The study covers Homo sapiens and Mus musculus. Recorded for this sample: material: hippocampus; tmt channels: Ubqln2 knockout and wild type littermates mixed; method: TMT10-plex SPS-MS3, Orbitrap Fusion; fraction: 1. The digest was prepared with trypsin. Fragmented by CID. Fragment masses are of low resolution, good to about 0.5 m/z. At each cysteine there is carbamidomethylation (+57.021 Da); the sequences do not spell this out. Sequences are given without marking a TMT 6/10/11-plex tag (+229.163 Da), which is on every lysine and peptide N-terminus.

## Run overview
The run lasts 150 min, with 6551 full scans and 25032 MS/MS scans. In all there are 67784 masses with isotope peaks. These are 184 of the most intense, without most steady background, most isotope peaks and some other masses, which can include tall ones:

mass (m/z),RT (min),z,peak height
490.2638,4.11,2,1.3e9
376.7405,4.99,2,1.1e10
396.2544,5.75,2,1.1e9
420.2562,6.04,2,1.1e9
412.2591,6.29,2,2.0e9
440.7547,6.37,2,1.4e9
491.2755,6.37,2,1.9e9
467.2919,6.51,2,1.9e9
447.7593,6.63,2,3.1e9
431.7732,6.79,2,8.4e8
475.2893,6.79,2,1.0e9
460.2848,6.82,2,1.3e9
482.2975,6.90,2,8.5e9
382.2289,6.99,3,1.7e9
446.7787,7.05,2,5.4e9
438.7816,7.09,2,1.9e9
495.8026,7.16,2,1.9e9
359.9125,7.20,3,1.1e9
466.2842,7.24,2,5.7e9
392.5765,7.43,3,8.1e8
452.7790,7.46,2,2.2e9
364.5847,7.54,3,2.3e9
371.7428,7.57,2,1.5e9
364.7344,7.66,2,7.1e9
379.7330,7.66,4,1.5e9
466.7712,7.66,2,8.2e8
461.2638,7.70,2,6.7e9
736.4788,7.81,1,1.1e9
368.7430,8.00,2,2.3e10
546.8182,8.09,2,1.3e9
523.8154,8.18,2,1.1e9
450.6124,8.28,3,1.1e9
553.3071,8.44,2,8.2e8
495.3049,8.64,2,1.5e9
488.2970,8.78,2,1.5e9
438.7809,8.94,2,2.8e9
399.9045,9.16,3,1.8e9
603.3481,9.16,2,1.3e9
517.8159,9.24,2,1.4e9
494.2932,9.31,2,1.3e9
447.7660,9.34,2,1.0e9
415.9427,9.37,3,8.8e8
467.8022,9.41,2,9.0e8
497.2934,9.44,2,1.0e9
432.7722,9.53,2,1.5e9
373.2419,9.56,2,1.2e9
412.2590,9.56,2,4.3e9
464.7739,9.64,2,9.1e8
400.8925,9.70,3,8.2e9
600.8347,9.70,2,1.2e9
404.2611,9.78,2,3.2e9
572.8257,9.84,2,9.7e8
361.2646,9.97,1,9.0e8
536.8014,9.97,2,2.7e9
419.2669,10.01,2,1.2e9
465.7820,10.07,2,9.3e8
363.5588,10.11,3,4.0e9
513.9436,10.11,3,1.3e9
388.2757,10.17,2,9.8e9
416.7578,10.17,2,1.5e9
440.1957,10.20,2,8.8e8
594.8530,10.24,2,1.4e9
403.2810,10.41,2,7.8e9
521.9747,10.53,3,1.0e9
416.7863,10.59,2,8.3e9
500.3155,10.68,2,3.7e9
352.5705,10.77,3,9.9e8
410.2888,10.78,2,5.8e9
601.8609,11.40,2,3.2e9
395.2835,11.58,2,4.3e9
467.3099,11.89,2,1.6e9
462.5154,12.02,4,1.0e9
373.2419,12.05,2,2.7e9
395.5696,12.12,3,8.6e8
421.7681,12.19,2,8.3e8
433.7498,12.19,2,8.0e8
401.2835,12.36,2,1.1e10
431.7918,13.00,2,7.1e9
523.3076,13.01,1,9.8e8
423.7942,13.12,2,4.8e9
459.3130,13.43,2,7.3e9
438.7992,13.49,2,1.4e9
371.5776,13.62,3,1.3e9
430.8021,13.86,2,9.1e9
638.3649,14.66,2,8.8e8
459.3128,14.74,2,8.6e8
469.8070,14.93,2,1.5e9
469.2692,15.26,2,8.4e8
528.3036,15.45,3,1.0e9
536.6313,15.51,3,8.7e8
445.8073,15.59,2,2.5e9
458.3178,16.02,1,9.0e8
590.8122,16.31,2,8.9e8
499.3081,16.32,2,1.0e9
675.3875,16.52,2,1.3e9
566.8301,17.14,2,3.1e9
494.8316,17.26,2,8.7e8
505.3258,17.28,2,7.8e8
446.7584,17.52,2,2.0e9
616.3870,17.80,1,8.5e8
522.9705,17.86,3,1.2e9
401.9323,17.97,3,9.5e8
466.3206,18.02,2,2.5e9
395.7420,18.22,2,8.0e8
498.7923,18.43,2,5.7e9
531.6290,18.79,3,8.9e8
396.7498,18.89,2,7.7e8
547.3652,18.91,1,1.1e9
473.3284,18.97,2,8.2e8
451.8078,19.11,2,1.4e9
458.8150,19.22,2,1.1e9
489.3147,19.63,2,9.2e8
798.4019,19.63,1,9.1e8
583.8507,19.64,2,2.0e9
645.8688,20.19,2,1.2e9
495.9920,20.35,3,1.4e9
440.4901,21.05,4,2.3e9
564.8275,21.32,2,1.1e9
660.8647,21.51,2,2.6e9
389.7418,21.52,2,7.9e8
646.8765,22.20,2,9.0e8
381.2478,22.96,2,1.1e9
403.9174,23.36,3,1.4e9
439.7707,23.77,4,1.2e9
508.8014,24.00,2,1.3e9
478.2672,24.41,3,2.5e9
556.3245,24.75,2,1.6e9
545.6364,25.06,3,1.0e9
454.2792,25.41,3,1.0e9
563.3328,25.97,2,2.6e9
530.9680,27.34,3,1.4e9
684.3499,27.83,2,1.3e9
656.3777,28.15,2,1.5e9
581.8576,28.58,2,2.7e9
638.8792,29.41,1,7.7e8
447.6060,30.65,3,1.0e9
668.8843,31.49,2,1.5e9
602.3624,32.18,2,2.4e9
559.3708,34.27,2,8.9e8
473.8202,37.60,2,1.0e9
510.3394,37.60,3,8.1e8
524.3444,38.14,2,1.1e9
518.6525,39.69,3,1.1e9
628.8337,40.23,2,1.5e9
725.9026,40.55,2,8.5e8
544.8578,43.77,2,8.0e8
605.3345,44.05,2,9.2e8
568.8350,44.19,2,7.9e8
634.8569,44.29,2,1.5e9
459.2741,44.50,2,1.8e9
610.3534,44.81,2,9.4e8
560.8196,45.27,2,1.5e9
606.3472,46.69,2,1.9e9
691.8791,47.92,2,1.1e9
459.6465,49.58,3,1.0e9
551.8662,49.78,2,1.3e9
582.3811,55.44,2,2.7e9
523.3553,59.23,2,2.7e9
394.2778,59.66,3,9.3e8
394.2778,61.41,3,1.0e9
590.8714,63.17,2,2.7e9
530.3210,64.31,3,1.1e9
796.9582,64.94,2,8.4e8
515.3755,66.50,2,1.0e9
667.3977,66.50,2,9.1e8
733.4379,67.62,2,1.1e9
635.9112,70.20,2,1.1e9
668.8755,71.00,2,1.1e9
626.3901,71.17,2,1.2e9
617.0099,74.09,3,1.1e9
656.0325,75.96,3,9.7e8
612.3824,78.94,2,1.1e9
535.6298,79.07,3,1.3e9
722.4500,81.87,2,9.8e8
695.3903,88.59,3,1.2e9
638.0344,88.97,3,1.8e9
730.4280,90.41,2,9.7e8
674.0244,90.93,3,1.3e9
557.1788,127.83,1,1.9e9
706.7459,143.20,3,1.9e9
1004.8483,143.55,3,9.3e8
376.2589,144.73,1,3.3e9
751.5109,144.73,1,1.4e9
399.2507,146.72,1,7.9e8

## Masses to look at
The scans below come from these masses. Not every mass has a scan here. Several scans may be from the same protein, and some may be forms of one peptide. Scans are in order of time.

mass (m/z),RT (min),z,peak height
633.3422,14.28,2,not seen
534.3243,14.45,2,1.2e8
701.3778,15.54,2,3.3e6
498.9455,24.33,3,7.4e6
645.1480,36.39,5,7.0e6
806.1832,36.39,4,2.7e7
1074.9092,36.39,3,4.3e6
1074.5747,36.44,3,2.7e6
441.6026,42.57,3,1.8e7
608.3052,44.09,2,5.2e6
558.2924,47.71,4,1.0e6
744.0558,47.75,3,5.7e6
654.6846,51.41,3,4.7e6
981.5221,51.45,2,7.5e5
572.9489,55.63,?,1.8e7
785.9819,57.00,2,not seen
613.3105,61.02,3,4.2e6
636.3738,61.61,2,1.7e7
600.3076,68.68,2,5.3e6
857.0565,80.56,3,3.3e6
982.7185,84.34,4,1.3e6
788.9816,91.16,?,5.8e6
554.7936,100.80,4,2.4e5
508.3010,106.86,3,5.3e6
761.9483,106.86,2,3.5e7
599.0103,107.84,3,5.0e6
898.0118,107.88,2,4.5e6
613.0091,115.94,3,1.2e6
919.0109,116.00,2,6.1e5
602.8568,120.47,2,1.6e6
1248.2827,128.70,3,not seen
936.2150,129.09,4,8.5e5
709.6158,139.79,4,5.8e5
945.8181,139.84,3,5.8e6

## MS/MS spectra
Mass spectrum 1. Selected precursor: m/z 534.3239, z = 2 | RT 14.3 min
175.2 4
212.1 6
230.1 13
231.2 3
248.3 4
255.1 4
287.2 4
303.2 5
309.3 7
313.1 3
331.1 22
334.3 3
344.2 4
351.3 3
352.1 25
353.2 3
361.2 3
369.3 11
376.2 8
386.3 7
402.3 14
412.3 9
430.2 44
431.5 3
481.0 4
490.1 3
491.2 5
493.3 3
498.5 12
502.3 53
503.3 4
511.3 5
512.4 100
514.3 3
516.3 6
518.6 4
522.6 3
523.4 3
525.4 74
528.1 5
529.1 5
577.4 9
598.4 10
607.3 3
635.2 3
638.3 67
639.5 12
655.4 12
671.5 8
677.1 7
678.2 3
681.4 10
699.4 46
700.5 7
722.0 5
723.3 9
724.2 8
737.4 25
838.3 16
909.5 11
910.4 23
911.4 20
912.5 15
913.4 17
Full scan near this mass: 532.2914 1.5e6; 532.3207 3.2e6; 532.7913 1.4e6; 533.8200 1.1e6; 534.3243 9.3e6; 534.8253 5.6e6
ID: TVPATPPR, probable
Protein: Isoform 3 of SH3-containing GRB2-like protein 3-interacting protein 1 (Sgip1, Q8VD37-3) (or a close relative)
Fragment annotation: y1 175.2; y3 369.3; y6 638.3; y7 737.4; b1 331.1; b2 430.2; b4 598.4; b5 699.4; y2-NH3 255.1; y3-H2O 351.3; y3-NH3 352.1; y5-H2O 523.4; b2-H2O 412.3; b5-H2O 681.4; a1 303.2; a2 402.3; precursor-H2O++ 525.4; y3-NH3 13C 353.2; b5 13C 700.5

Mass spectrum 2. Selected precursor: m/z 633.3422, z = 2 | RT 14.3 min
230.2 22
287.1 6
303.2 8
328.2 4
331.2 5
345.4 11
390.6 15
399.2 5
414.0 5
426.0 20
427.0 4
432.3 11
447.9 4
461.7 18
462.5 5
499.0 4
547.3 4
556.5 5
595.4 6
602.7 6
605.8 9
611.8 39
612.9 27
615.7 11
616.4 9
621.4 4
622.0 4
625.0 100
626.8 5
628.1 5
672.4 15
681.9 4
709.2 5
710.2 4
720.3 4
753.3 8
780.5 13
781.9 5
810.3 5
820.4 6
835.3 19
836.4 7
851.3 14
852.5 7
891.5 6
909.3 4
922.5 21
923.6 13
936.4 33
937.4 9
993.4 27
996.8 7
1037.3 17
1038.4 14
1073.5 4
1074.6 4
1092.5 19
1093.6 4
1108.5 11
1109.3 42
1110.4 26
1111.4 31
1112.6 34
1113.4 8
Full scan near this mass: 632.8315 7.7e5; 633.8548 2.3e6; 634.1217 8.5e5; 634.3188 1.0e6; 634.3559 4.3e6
ID: unassigned

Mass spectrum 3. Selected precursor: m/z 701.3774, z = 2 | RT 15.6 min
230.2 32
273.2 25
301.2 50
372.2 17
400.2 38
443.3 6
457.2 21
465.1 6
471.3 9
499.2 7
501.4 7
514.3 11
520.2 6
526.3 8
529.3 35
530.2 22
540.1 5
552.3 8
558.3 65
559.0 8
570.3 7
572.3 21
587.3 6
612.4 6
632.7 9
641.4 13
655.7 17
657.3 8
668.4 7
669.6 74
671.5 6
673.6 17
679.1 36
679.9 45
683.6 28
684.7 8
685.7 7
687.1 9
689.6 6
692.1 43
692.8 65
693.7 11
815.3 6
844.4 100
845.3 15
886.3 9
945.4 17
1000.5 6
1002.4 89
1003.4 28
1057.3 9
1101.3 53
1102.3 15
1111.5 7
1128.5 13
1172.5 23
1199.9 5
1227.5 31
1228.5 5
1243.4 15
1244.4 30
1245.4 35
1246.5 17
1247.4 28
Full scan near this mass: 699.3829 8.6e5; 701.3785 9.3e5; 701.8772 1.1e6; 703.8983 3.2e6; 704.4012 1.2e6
ID: AVGTPCANGAVR, secure
Protein: 5-hydroxytryptamine receptor 1A (Htr1a, Q64264)
Fragment annotation: y6 587.3; y8 844.4; y9 945.4; y10 1002.4; y11 1101.3; b1 301.2; b2 400.2; b3 457.2; b4 558.3; b6 815.3; b7 886.3; b8 1000.5; b10 1128.5; b11 1227.5; y5-NH3 499.2; y6-NH3 570.3; b4-H2O 540.1; b10-NH3 1111.5; a1 273.2; a2 372.2; precursor-H2O++ 692.8; y8 13C 845.3; y10 13C 1003.4; y11 13C 1102.3; b11 13C 1228.5

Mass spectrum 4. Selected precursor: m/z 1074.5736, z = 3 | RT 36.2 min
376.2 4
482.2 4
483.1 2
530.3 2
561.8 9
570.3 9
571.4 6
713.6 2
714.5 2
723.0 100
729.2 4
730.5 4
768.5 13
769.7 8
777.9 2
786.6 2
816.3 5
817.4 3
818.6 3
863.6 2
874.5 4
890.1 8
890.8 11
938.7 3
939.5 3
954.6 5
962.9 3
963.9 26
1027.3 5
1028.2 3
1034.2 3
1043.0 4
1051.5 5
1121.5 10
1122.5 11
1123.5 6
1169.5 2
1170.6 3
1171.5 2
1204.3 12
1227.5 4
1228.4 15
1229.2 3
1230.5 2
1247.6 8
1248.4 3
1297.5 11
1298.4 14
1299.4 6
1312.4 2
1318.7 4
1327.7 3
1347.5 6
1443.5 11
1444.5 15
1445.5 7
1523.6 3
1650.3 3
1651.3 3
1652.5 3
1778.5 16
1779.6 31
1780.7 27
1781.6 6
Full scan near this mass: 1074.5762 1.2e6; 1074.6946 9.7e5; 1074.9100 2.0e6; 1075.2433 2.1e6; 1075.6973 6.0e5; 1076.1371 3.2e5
ID: GSGVAQSPQQQPQQQPPQPQQPTPPK, probable
Protein: Phosphofurin acidic cluster sorting protein 1 (Pacs1, Q8K212)
Fragment annotation: y1 376.2; y3 570.3; y5 768.5; y8 1121.5; y8++ 561.8; y11 1443.5; y15++ 962.9; y20++ 1247.6; b4 530.3; b6 729.2; b7 816.3; b10 1169.5; b11 1297.5; b15 1778.5; b15++ 890.1; b21++ 1227.5

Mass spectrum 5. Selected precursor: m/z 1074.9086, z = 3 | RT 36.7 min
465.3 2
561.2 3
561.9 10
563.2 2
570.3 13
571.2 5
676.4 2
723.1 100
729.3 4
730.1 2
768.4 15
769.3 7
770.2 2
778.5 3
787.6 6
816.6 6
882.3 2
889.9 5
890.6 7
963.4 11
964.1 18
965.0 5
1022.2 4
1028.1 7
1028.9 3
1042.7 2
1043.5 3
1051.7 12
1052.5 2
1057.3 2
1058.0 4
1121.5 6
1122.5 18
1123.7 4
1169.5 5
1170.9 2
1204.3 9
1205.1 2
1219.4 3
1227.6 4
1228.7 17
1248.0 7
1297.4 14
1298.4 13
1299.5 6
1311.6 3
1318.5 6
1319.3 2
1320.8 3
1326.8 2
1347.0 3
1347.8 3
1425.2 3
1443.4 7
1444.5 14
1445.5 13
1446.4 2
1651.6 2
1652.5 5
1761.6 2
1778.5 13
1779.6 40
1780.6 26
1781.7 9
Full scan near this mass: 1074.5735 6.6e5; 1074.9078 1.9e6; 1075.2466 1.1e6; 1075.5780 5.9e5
ID: GSGVAQSPQQQPQQQPPQ[Deamidated]PQQPTPPK, outside chance or GSGVAQSPQQQPQQQPPQPQQ[Deamidated]PTPPK, outside chance or GSGVAQSPQQQPQQQPPQPQ[Deamidated]QPTPPK, outside chance or GSGVAQSPQQQPQQQPPQPQQPTPPK with an M+1 precursor, outside chance
Protein: Phosphofurin acidic cluster sorting protein 1 (Pacs1, Q8K212)
Fragment annotation (best match): y3 570.3; y5 768.4; y8 1121.5; y8++ 561.2; y11 1444.5; y11++ 723.1; y15++ 963.4; y19++ 1204.3; y21++ 1311.6; y22++ 1347.0; y24++ 1425.2; b6 729.3; b10 1169.5; b11 1297.4; b15 1778.5; b15++ 889.9; b18++ 1051.7; y3 13C 571.2; y5 13C 769.3; b11 13C 1298.4; y11 13C 1445.5

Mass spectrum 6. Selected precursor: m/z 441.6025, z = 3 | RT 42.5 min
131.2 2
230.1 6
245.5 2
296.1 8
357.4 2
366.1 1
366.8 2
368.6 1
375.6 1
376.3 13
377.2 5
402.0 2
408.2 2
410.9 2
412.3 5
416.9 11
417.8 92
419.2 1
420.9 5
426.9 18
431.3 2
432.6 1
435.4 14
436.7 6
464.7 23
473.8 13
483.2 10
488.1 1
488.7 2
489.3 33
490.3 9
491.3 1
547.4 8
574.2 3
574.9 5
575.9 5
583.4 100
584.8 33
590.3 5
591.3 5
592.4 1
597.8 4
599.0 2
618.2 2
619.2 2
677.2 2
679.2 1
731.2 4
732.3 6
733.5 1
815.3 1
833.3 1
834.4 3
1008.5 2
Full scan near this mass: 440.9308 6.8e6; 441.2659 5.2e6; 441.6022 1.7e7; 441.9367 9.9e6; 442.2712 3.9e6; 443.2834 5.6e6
ID: SSWLMLK, uncertain or M[Oxidation]AAAPFLK, outside chance
Different peptides fit this precursor.
Protein: Actin-binding LIM protein 2 (ABLIM2, Q6H8Q1, Homo sapiens), if the peptide is right
Fragment annotation (best match): y1 376.3; y2 489.3; b3 590.3; b5 834.4; b5++ 417.8; y1 13C 377.2; y2 13C 490.3

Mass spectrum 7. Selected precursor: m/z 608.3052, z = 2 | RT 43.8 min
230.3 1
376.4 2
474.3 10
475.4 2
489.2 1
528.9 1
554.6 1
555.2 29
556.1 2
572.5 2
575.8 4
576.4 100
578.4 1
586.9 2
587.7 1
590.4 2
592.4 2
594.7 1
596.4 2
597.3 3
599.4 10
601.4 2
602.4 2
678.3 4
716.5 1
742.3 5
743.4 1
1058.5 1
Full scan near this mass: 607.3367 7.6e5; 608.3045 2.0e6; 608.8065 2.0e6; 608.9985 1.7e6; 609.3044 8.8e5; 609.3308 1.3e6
ID: M[Oxidation]SYDLWR, probable
Protein: Vacuolar protein sorting-associated protein 33B (Vps33b, P59016)
Fragment annotation: y3 474.3; b4 742.3; y3 13C 475.4; b4 13C 743.4

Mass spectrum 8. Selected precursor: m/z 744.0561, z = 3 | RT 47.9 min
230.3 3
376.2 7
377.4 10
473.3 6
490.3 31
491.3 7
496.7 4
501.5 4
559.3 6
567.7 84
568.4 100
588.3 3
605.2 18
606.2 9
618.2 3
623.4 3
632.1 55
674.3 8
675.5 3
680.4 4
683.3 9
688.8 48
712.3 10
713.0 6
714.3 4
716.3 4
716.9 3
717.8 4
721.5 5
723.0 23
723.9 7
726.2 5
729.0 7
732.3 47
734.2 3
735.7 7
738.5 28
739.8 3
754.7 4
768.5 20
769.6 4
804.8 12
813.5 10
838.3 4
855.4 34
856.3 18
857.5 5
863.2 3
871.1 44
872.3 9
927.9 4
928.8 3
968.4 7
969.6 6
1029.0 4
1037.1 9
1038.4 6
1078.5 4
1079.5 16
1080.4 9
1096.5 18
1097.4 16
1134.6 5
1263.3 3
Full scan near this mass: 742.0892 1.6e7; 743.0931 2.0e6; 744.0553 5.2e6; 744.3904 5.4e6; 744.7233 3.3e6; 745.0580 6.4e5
ID: RNYENLDQLSYDNK, secure
Protein: Glutamate receptor (Grin1, A2AI21)
Fragment annotation: y1 376.2; y2 490.3; y3 605.2; y4 768.5; y5 855.4; y6 968.4; y7 1096.5; b7 1134.6; b7++ 567.7; b8++ 632.1; b9++ 688.8; b10++ 732.3; b11++ 813.5; b12++ 871.1; b13++ 927.9; y2-NH3 473.3; y3-NH3 588.3; y5-NH3 838.3; y7-NH3 1079.5; b10-H2O++ 723.0; b11-NH3++ or b11-H2O++ 804.8; y2 13C 491.3; y4 13C 769.6; y5 13C 856.3; y7-NH3 13C 1080.4; y7 13C 1097.4

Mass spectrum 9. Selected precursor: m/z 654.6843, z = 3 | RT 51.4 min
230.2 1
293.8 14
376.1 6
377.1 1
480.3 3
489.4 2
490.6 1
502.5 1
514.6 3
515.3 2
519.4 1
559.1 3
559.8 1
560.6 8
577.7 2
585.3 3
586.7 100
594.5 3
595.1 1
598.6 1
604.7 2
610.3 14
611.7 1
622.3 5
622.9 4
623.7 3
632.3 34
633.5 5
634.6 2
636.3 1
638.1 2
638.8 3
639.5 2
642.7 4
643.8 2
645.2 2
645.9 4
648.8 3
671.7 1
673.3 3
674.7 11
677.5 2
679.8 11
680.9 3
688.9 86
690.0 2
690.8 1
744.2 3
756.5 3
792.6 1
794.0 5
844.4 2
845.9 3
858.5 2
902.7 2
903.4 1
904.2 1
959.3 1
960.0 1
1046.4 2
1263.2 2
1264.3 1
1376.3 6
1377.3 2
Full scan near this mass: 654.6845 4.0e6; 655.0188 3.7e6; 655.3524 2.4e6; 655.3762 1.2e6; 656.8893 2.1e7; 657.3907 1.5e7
ID: EDQAANTSCGLPLK, secure
Protein: HECT domain E3 ubiquitin protein ligase 4 (Hectd4, E9Q2E4)
Fragment annotation: y1 376.1; y2 489.4; y3 586.7; y3++ 293.8; y5 756.5; y9++ 610.3; b4 673.3; b5 744.2; b6 858.5; b7++ 480.3; b8 1046.4; b10++ 632.3; b11++ 688.9; b3-NH3 585.3; b11-H2O++ 679.8; precursor-H2O+++ 648.8; y1 13C 377.1

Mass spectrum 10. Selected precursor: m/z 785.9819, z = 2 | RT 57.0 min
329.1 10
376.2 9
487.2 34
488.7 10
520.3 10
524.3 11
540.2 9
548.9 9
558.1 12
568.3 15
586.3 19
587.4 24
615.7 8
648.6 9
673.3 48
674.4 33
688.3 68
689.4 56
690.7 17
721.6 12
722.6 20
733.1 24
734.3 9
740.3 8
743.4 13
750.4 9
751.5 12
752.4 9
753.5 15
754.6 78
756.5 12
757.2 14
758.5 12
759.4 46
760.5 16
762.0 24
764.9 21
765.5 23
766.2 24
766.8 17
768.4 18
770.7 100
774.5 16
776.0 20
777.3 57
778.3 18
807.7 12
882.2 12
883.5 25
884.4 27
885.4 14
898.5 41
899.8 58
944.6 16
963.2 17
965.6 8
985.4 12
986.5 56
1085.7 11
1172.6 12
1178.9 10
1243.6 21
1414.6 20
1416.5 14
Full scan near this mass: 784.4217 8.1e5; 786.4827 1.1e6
ID: VASVSPIPAGSK, secure
Protein: Cytoplasmic dynein 1 light intermediate chain 1 (Dync1li1, Q8R1Q8)
Fragment annotation: y1 376.2; y3 520.3; y5 688.3; y7 898.5; y8 985.4; b1 329.1; b3 487.2; b4 586.3; b5 673.3; b7 883.5; b4-H2O 568.3; precursor-H2O++ 777.3

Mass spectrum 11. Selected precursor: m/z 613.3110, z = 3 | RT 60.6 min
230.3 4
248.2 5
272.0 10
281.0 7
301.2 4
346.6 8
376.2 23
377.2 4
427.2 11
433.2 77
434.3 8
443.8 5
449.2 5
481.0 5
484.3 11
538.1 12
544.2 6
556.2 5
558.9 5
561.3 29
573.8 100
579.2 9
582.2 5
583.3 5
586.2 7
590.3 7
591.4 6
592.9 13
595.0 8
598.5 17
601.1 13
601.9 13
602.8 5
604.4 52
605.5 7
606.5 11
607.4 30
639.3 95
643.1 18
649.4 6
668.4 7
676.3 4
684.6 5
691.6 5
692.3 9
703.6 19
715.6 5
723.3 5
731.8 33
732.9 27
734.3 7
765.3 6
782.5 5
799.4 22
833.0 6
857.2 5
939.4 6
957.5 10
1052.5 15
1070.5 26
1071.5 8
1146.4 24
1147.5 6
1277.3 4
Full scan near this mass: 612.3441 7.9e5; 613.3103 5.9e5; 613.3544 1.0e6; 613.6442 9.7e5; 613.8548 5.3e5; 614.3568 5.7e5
ID: WQSEAEDAMQGK, secure
Protein: HECT domain E3 ubiquitin protein ligase 4 (Hectd4, E9Q2E4)
Fragment annotation: y1 376.2; y2 433.2; y3 561.3; y4 692.3; y4++ 346.6; y9++ 604.4; b7++ 538.1; b8 1146.4; b8++ 573.8; b9 1277.3; b9++ 639.3; b10++ 703.6; b11++ 731.8; precursor-H2O+++ 607.4; y1 13C 377.2; y2 13C 434.3; b8 13C 1147.5

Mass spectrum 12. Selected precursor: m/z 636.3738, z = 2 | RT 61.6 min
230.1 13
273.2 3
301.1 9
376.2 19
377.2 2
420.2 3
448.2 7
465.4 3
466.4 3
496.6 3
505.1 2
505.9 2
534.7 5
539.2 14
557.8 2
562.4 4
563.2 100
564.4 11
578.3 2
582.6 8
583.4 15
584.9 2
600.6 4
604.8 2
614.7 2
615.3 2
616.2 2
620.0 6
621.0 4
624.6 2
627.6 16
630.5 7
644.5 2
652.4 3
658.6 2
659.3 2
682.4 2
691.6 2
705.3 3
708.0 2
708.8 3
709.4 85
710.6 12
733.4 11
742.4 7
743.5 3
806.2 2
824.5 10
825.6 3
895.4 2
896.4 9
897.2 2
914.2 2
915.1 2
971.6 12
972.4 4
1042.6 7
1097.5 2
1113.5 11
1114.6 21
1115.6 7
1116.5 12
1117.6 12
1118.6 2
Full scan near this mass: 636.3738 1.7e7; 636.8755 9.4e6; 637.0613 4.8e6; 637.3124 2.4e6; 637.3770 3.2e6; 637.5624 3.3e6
ID: AFDGLYK, secure
Protein: Semaphorin-4B (Sema4b, Q62179)
Fragment annotation: y1 376.2; y2 539.2; y3 652.4; y4 709.4; y5 824.5; y6 971.6; b1 301.1; b2 448.2; b3 563.2; b5 733.4; b6 896.4; a1 273.2; a2 420.2; precursor-H2O++ 627.6; y1 13C 377.2; y4 13C 710.6; y5 13C 825.6; b6 13C 897.2; y6 13C 972.4

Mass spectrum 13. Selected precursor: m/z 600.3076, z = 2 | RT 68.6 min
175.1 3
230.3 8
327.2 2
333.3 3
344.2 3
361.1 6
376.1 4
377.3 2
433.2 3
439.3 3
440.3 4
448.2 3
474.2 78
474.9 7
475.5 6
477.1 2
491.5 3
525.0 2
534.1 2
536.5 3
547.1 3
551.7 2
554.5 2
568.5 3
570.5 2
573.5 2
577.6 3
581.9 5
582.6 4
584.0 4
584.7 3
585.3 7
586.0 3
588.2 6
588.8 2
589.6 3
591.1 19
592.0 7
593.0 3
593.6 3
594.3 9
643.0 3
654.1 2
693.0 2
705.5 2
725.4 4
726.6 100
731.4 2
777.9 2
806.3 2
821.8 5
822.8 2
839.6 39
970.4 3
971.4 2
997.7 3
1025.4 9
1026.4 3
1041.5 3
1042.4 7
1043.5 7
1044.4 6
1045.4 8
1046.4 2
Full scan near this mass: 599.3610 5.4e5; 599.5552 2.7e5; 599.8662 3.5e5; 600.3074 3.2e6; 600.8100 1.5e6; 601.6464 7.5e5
ID: MSYDLWR, secure
Protein: Vacuolar protein sorting-associated protein 33B (Vps33b, P59016)
Fragment annotation: y1 175.1; y3 474.2; b2 448.2; b4 726.6; b6 1025.4; y2-NH3 344.2; b3-NH3 594.3; a1 333.3; y6 or b5 839.6; precursor-H2O++ 591.1; b6 13C 1026.4

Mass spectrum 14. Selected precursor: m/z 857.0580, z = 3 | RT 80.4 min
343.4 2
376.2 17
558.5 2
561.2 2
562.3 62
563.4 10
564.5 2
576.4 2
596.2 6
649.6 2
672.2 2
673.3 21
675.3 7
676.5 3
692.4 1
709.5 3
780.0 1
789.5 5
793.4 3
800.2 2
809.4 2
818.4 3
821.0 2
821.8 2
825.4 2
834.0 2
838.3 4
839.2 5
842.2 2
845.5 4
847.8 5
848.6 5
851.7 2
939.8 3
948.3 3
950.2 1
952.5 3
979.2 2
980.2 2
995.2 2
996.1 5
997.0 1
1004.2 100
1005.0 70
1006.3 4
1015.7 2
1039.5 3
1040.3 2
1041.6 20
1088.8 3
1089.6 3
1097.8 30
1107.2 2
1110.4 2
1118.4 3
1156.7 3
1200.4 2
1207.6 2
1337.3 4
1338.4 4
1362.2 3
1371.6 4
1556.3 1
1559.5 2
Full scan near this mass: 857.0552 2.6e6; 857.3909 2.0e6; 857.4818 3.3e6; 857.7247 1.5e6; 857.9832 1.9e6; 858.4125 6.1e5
ID: DACVYNSCYCEENIWK, secure
Protein: Protein N-terminal glutamine amidohydrolase (Ntaq1, Q80WB5)
Fragment annotation: y1 376.2; y2 562.3; y4 789.5; y7 1207.6; b5 838.3; b6 952.5; b7 1039.5; b14++ 1004.2; b15++ 1097.8; y2 13C 563.4; b7 13C 1040.3

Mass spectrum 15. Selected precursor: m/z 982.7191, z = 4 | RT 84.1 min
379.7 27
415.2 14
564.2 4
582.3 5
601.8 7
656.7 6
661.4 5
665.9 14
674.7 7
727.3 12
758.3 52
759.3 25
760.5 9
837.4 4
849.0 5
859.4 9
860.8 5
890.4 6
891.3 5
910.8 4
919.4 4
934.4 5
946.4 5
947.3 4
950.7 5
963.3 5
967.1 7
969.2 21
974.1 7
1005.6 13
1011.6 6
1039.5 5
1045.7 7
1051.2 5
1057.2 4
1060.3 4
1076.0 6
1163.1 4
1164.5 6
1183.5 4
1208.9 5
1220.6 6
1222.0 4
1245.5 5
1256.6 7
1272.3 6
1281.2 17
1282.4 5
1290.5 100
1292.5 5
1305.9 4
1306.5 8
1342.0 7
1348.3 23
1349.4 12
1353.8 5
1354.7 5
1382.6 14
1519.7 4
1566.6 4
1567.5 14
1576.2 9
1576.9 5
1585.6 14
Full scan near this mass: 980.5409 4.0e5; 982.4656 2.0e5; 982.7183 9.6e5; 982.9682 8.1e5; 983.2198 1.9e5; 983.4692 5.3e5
ID: GQPGSAYDGTGQPSAAYLSMSQGAVANANSTPPPYER with an M+1 precursor, probable
Protein: RNA-binding protein 14 (Rbm14, Q8C2Q3)
Fragment annotation: y4 564.2; y5 661.4; y6 758.3; y6++ 379.7; y7 859.4; y8 946.4; y11 1245.5; y20++ 1045.7; y25++ 1290.5; y27++ 1382.6; b2 415.2; b6 727.3; b7 890.4; b8 1005.6; b11 1220.6; b12 1348.3; b24++ 1256.6; y25-H2O++ 1281.2; b31-H2O++ 1576.2; b31++ or b15-H2O 1585.6; y6 13C 759.3; b12 13C 1349.4

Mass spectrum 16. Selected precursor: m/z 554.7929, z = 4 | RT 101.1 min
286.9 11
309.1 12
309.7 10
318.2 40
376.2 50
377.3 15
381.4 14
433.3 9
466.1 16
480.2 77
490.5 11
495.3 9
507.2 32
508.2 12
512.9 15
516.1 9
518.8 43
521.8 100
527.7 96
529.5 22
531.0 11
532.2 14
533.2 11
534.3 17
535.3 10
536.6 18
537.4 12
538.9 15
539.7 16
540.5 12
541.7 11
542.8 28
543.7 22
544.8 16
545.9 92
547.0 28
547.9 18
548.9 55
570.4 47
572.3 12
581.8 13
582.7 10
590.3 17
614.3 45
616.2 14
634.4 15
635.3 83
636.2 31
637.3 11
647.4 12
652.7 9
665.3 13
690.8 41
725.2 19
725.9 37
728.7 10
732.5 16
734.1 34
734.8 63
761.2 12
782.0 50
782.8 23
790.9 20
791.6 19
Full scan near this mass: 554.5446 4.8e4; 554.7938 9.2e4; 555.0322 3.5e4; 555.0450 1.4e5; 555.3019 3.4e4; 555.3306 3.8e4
ID: IFTVAQM[Oxidation]DDNSIQMK with an M+1 precursor, favoured
Protein: Solute carrier family 12 member 5 (Slc12a5, Q91V14) (or a close relative), if the peptide is right
Fragment annotation: y1 376.2; y2 507.2; y3 635.3; y8++ 590.3; b7++ 518.8; b10++ 690.8; b11++ 734.8; b12++ 790.9; b12-H2O++ 782.0; y1 13C 377.3; y2 13C 508.2; y3 13C 636.2

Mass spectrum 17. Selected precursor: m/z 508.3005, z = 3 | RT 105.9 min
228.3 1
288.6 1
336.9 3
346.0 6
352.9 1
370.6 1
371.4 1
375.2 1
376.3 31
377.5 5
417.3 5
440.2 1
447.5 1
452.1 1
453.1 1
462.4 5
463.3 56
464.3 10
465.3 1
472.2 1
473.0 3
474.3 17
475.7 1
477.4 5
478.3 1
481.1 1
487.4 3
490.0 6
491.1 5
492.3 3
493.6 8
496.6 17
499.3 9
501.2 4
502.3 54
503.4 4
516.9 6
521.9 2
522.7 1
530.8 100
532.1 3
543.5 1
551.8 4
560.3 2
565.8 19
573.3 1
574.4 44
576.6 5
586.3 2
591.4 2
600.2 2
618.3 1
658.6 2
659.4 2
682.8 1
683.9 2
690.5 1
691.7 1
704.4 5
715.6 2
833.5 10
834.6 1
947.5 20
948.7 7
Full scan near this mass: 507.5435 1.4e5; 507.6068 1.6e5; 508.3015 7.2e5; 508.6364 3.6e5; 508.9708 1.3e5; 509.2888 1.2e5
ID: VFDLENLSK, secure
Protein: Aspartoacylase (Aspa, Q8R3P0)
Fragment annotation: y1 376.3; y2 463.3; y4++ 346.0; b3 591.4; b4 704.4; b5 833.5; b5++ 417.3; b6 947.5; b6++ 474.3; b7++ 530.8; b8++ 574.4; y4-H2O++ 336.9; precursor-H2O+++ 502.3; y2 13C 464.3; b5 13C 834.6

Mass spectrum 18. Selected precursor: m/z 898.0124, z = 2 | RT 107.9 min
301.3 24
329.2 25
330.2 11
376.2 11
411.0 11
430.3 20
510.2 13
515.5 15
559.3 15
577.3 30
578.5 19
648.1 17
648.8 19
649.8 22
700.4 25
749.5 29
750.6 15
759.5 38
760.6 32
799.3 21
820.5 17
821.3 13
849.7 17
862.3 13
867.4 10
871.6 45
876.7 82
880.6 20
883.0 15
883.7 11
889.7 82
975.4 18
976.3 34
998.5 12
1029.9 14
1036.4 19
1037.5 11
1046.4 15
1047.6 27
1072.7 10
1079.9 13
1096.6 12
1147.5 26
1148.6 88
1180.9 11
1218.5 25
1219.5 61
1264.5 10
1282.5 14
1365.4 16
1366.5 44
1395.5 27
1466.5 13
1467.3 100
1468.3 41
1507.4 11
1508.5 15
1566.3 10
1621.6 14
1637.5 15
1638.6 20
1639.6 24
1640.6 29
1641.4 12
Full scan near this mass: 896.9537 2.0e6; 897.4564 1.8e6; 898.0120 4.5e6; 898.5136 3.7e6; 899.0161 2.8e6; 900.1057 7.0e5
ID: VTFATASESSALLIR, secure
Protein: PX domain-containing protein kinase-like protein (Pxk, Q8BX57)
Fragment annotation: y7 759.5; y9 975.4; y10 1046.4; y11 1147.5; y12 1218.5; b1 329.2; b2 430.3; b3 577.3; b5 749.5; b6 820.5; b8 1036.4; b3-H2O 559.3; a1 301.3; b5 13C 750.6; b8 13C 1037.5

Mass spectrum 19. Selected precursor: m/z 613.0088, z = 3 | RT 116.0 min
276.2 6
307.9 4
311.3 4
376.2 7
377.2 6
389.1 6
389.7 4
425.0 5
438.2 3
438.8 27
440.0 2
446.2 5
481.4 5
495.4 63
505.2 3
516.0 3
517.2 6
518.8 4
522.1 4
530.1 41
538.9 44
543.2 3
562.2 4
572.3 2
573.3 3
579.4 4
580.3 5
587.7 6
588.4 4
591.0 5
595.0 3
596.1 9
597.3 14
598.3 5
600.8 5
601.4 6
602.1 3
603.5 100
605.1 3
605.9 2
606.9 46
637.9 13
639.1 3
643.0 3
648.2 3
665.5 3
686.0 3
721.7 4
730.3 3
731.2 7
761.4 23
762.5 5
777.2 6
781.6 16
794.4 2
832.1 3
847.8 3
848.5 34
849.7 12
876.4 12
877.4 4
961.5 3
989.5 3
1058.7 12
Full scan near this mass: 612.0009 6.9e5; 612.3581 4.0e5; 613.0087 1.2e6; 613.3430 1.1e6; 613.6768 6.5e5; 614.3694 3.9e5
ID: ITGEM[Oxidation]VLSFPAGITR, secure
Protein: Isoform 3 of SH3-containing GRB2-like protein 3-interacting protein 1 (Sgip1, Q8VD37-3) (or a close relative)
Fragment annotation: y2 276.2; y4 446.2; y5 517.2; y7 761.4; y8 848.5; y9 961.5; y9++ 481.4; b5 777.2; b6 876.4; b6++ 438.8; b7 989.5; b7++ 495.4; b8++ 538.9; b13++ 781.6; y6-NH3 597.3; b8-H2O++ 530.1; b9-H2O++ 603.5; y6-H2O or y11-NH3++ 596.1; precursor-H2O+++ 606.9; y6-NH3 13C 598.3; y7 13C 762.5; b6 13C 877.4

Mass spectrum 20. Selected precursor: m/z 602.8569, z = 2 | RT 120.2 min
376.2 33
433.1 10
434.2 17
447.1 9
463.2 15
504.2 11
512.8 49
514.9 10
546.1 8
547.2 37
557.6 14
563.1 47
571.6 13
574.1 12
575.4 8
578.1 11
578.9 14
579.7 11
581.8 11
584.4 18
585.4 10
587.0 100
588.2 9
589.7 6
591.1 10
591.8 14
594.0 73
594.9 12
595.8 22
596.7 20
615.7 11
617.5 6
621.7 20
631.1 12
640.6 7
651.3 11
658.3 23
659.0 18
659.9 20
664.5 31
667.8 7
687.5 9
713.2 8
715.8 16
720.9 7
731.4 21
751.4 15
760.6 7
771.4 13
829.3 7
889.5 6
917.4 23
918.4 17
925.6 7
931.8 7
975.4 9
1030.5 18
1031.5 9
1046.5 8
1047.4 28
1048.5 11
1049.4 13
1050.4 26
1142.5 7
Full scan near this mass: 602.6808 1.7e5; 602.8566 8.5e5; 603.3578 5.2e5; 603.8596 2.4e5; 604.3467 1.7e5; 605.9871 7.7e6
ID: GFLPSWLR, secure
Protein: Mitochondrial uncoupling protein 4 (Slc25a27, Q9D6D0)
Fragment annotation: y5 658.3; y6 771.4; b2 434.2; b3 547.2; b5 731.4; b6 917.4; b7 1030.5; b5-H2O 713.2; a6 889.5; precursor-H2O++ 594.0; b7 13C 1031.5

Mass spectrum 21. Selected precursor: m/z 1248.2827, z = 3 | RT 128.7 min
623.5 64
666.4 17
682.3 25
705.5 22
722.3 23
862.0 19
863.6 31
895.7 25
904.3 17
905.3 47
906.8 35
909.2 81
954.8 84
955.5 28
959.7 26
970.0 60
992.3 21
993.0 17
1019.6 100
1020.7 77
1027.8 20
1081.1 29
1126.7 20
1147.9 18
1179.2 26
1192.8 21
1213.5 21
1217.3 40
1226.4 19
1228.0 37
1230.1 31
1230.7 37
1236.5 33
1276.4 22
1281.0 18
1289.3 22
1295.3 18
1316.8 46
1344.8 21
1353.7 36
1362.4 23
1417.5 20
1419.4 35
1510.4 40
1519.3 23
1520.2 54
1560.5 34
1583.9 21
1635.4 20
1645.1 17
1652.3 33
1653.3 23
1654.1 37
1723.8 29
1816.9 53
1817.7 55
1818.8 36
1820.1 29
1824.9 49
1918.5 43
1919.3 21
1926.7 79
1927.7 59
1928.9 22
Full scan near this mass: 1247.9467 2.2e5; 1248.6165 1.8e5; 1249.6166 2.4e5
ID: AESTSSISSTNSLSAATTPTVENEQPSLVWFDR with an M+1 precursor, probable
Protein: Isoform 3 of SH3-containing GRB2-like protein 3-interacting protein 1 (Sgip1, Q8VD37-3) (or a close relative)
Fragment annotation: y4 623.5; y5 722.3; y8 1019.6; y15 1816.9; y15++ 909.2; y16++ 959.7; y19++ 1081.1; y26++ 1419.4; y28++ 1519.3; b5 705.5; b7 905.3; b8 992.3; b16 1723.8; b17 1824.9; b25++ 1362.4; b29++ 1560.5; b24-H2O++ 1289.3; y8 13C 1020.7; y15 13C 1817.7

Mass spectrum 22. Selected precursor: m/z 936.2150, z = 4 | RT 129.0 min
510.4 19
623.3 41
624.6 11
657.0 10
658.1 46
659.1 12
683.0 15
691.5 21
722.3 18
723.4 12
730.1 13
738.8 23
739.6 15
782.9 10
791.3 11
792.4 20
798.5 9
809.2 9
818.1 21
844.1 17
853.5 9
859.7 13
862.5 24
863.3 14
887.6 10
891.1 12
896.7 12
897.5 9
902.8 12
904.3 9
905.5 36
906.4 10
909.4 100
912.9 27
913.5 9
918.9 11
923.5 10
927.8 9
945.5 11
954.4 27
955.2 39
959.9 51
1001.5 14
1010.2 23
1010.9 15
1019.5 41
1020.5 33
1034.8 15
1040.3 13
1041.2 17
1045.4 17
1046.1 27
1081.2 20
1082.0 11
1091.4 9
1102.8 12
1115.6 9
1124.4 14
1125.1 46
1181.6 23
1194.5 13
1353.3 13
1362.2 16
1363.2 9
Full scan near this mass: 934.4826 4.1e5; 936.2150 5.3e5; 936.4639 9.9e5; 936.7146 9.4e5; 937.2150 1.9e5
ID: AESTSSISSTNSLSAATTPTVENEQPSLVWFDR, probable
Protein: Isoform 3 of SH3-containing GRB2-like protein 3-interacting protein 1 (Sgip1, Q8VD37-3) (or a close relative)
Fragment annotation: y4 623.3; y5 722.3; y8 1019.5; y8++ 510.4; y15++ 909.4; y16++ 959.9; y17++ 1010.2; y18++ 1045.4; y19++ 1081.2; y20++ 1124.4; b6 792.4; b7 905.5; b16++ 862.5; b17++ 912.9; b25++ 1362.2; b7 13C 906.4; y8 13C 1020.5

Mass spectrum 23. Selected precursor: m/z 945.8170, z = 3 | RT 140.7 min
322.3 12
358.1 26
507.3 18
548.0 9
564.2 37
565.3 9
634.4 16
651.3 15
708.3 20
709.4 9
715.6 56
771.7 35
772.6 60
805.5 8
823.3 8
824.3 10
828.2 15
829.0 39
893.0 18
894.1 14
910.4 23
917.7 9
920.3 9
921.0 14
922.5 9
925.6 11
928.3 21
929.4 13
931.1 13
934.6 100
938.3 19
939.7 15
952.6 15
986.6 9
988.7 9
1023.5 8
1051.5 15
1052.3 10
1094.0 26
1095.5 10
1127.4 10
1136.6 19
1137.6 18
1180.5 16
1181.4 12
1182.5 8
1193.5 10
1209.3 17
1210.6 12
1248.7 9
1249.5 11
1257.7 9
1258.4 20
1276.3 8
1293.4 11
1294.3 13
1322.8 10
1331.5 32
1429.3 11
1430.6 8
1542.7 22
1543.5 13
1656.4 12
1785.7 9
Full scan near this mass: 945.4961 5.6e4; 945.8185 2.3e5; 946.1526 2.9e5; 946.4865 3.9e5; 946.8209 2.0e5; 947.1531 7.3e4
ID: QPPLSTVAADGYILELDDGSGGQFR, secure
Protein: E3 ubiquitin-protein ligase TRIM9 (Trim9, Q8C7M3)
Fragment annotation: y4 507.3; y5 564.2; y6 651.3; y7 708.3; y8 823.3; y9 938.3; y10 1051.5; y11 1180.5; b1 358.1; b7 952.6; b8 1023.5; b12++ 715.6; b13 1542.7; b13++ 771.7; b15++ 893.0; b20++ 1136.6; b22++ 1193.5; b23++ 1257.7; b24++ 1331.5; y9-H2O 920.3; b7-H2O 934.6; b23-H2O++ or b11-H2O 1248.7; y5 13C 565.3; y7 13C 709.4; y10 13C 1052.3; y11 13C 1181.4

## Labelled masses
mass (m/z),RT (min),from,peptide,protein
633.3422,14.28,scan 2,unlabelled,-
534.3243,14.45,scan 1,TVPATPPR,Sgip1 (or a close relative)
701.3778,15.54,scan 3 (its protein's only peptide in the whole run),AVGTPCANGAVR,Htr1a (rests on one peptide)
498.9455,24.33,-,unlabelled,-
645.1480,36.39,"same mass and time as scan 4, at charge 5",GSGVAQSPQQQPQQQPPQPQQPTPPK,Pacs1
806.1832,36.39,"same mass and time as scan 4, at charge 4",GSGVAQSPQQQPQQQPPQPQQPTPPK,Pacs1
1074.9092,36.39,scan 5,GSGVAQSPQQQPQQQPPQ[Deamidated]PQQPTPPK (modification uncertain),Pacs1
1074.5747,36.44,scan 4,GSGVAQSPQQQPQQQPPQPQQPTPPK,Pacs1
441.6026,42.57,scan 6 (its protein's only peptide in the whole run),SSWLMLK (uncertain),"ABLIM2, if the peptide is right (rests on one peptide)"
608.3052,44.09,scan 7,M[Oxidation]SYDLWR,Vps33b
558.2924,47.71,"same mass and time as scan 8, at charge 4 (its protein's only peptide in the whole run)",RNYENLDQLSYDNK,Grin1 (rests on one peptide)
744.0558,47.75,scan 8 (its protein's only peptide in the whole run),RNYENLDQLSYDNK,Grin1 (rests on one peptide)
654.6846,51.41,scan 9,EDQAANTSCGLPLK,Hectd4
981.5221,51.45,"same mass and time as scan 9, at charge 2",EDQAANTSCGLPLK,Hectd4
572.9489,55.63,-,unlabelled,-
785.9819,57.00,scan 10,VASVSPIPAGSK,Dync1li1
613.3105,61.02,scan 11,WQSEAEDAMQGK,Hectd4
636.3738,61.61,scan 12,AFDGLYK,Sema4b
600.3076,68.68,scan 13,MSYDLWR,Vps33b
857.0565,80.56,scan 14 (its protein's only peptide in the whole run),DACVYNSCYCEENIWK,Ntaq1 (rests on one peptide)
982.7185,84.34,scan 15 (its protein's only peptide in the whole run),GQPGSAYDGTGQPSAAYLSMSQGAVANANSTPPPYER with an M+1 precursor,Rbm14 (rests on one peptide)
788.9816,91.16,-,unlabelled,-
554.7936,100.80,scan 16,IFTVAQM[Oxidation]DDNSIQMK with an M+1 precursor (uncertain),"Slc12a5 (or a close relative), if the peptide is right"
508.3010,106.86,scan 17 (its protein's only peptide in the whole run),VFDLENLSK,Aspa (rests on one peptide)
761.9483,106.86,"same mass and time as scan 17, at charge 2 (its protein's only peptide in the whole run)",VFDLENLSK,Aspa (rests on one peptide)
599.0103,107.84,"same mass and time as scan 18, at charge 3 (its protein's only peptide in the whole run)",VTFATASESSALLIR,Pxk (rests on one peptide)
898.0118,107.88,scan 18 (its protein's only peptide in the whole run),VTFATASESSALLIR,Pxk (rests on one peptide)
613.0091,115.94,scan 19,ITGEM[Oxidation]VLSFPAGITR,Sgip1 (or a close relative)
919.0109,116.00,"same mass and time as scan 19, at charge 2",ITGEM[Oxidation]VLSFPAGITR,Sgip1 (or a close relative)
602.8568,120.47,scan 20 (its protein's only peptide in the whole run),GFLPSWLR,Slc25a27 (rests on one peptide)
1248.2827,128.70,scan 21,AESTSSISSTNSLSAATTPTVENEQPSLVWFDR with an M+1 precursor,Sgip1 (or a close relative)
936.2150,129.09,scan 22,AESTSSISSTNSLSAATTPTVENEQPSLVWFDR,Sgip1 (or a close relative)
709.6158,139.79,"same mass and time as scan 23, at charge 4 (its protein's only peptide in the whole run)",QPPLSTVAADGYILELDDGSGGQFR,Trim9 (rests on one peptide)
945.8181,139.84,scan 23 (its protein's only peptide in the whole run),QPPLSTVAADGYILELDDGSGGQFR,Trim9 (rests on one peptide)

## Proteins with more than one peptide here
- Scans 1, 19, 21 and 22: 3 peptides of Isoform 3 of SH3-containing GRB2-like protein 3-interacting protein 1 (Sgip1, Q8VD37-3). These scans cover residues 254-261, 334-366 and 417-431 of its 659 residues. Each could also come from a close relative.
- Scans 9 and 11: 2 peptides of HECT domain E3 ubiquitin protein ligase 4 (Hectd4, E9Q2E4). These scans cover residues 509-522 and 1391-1402 of its 4418 residues.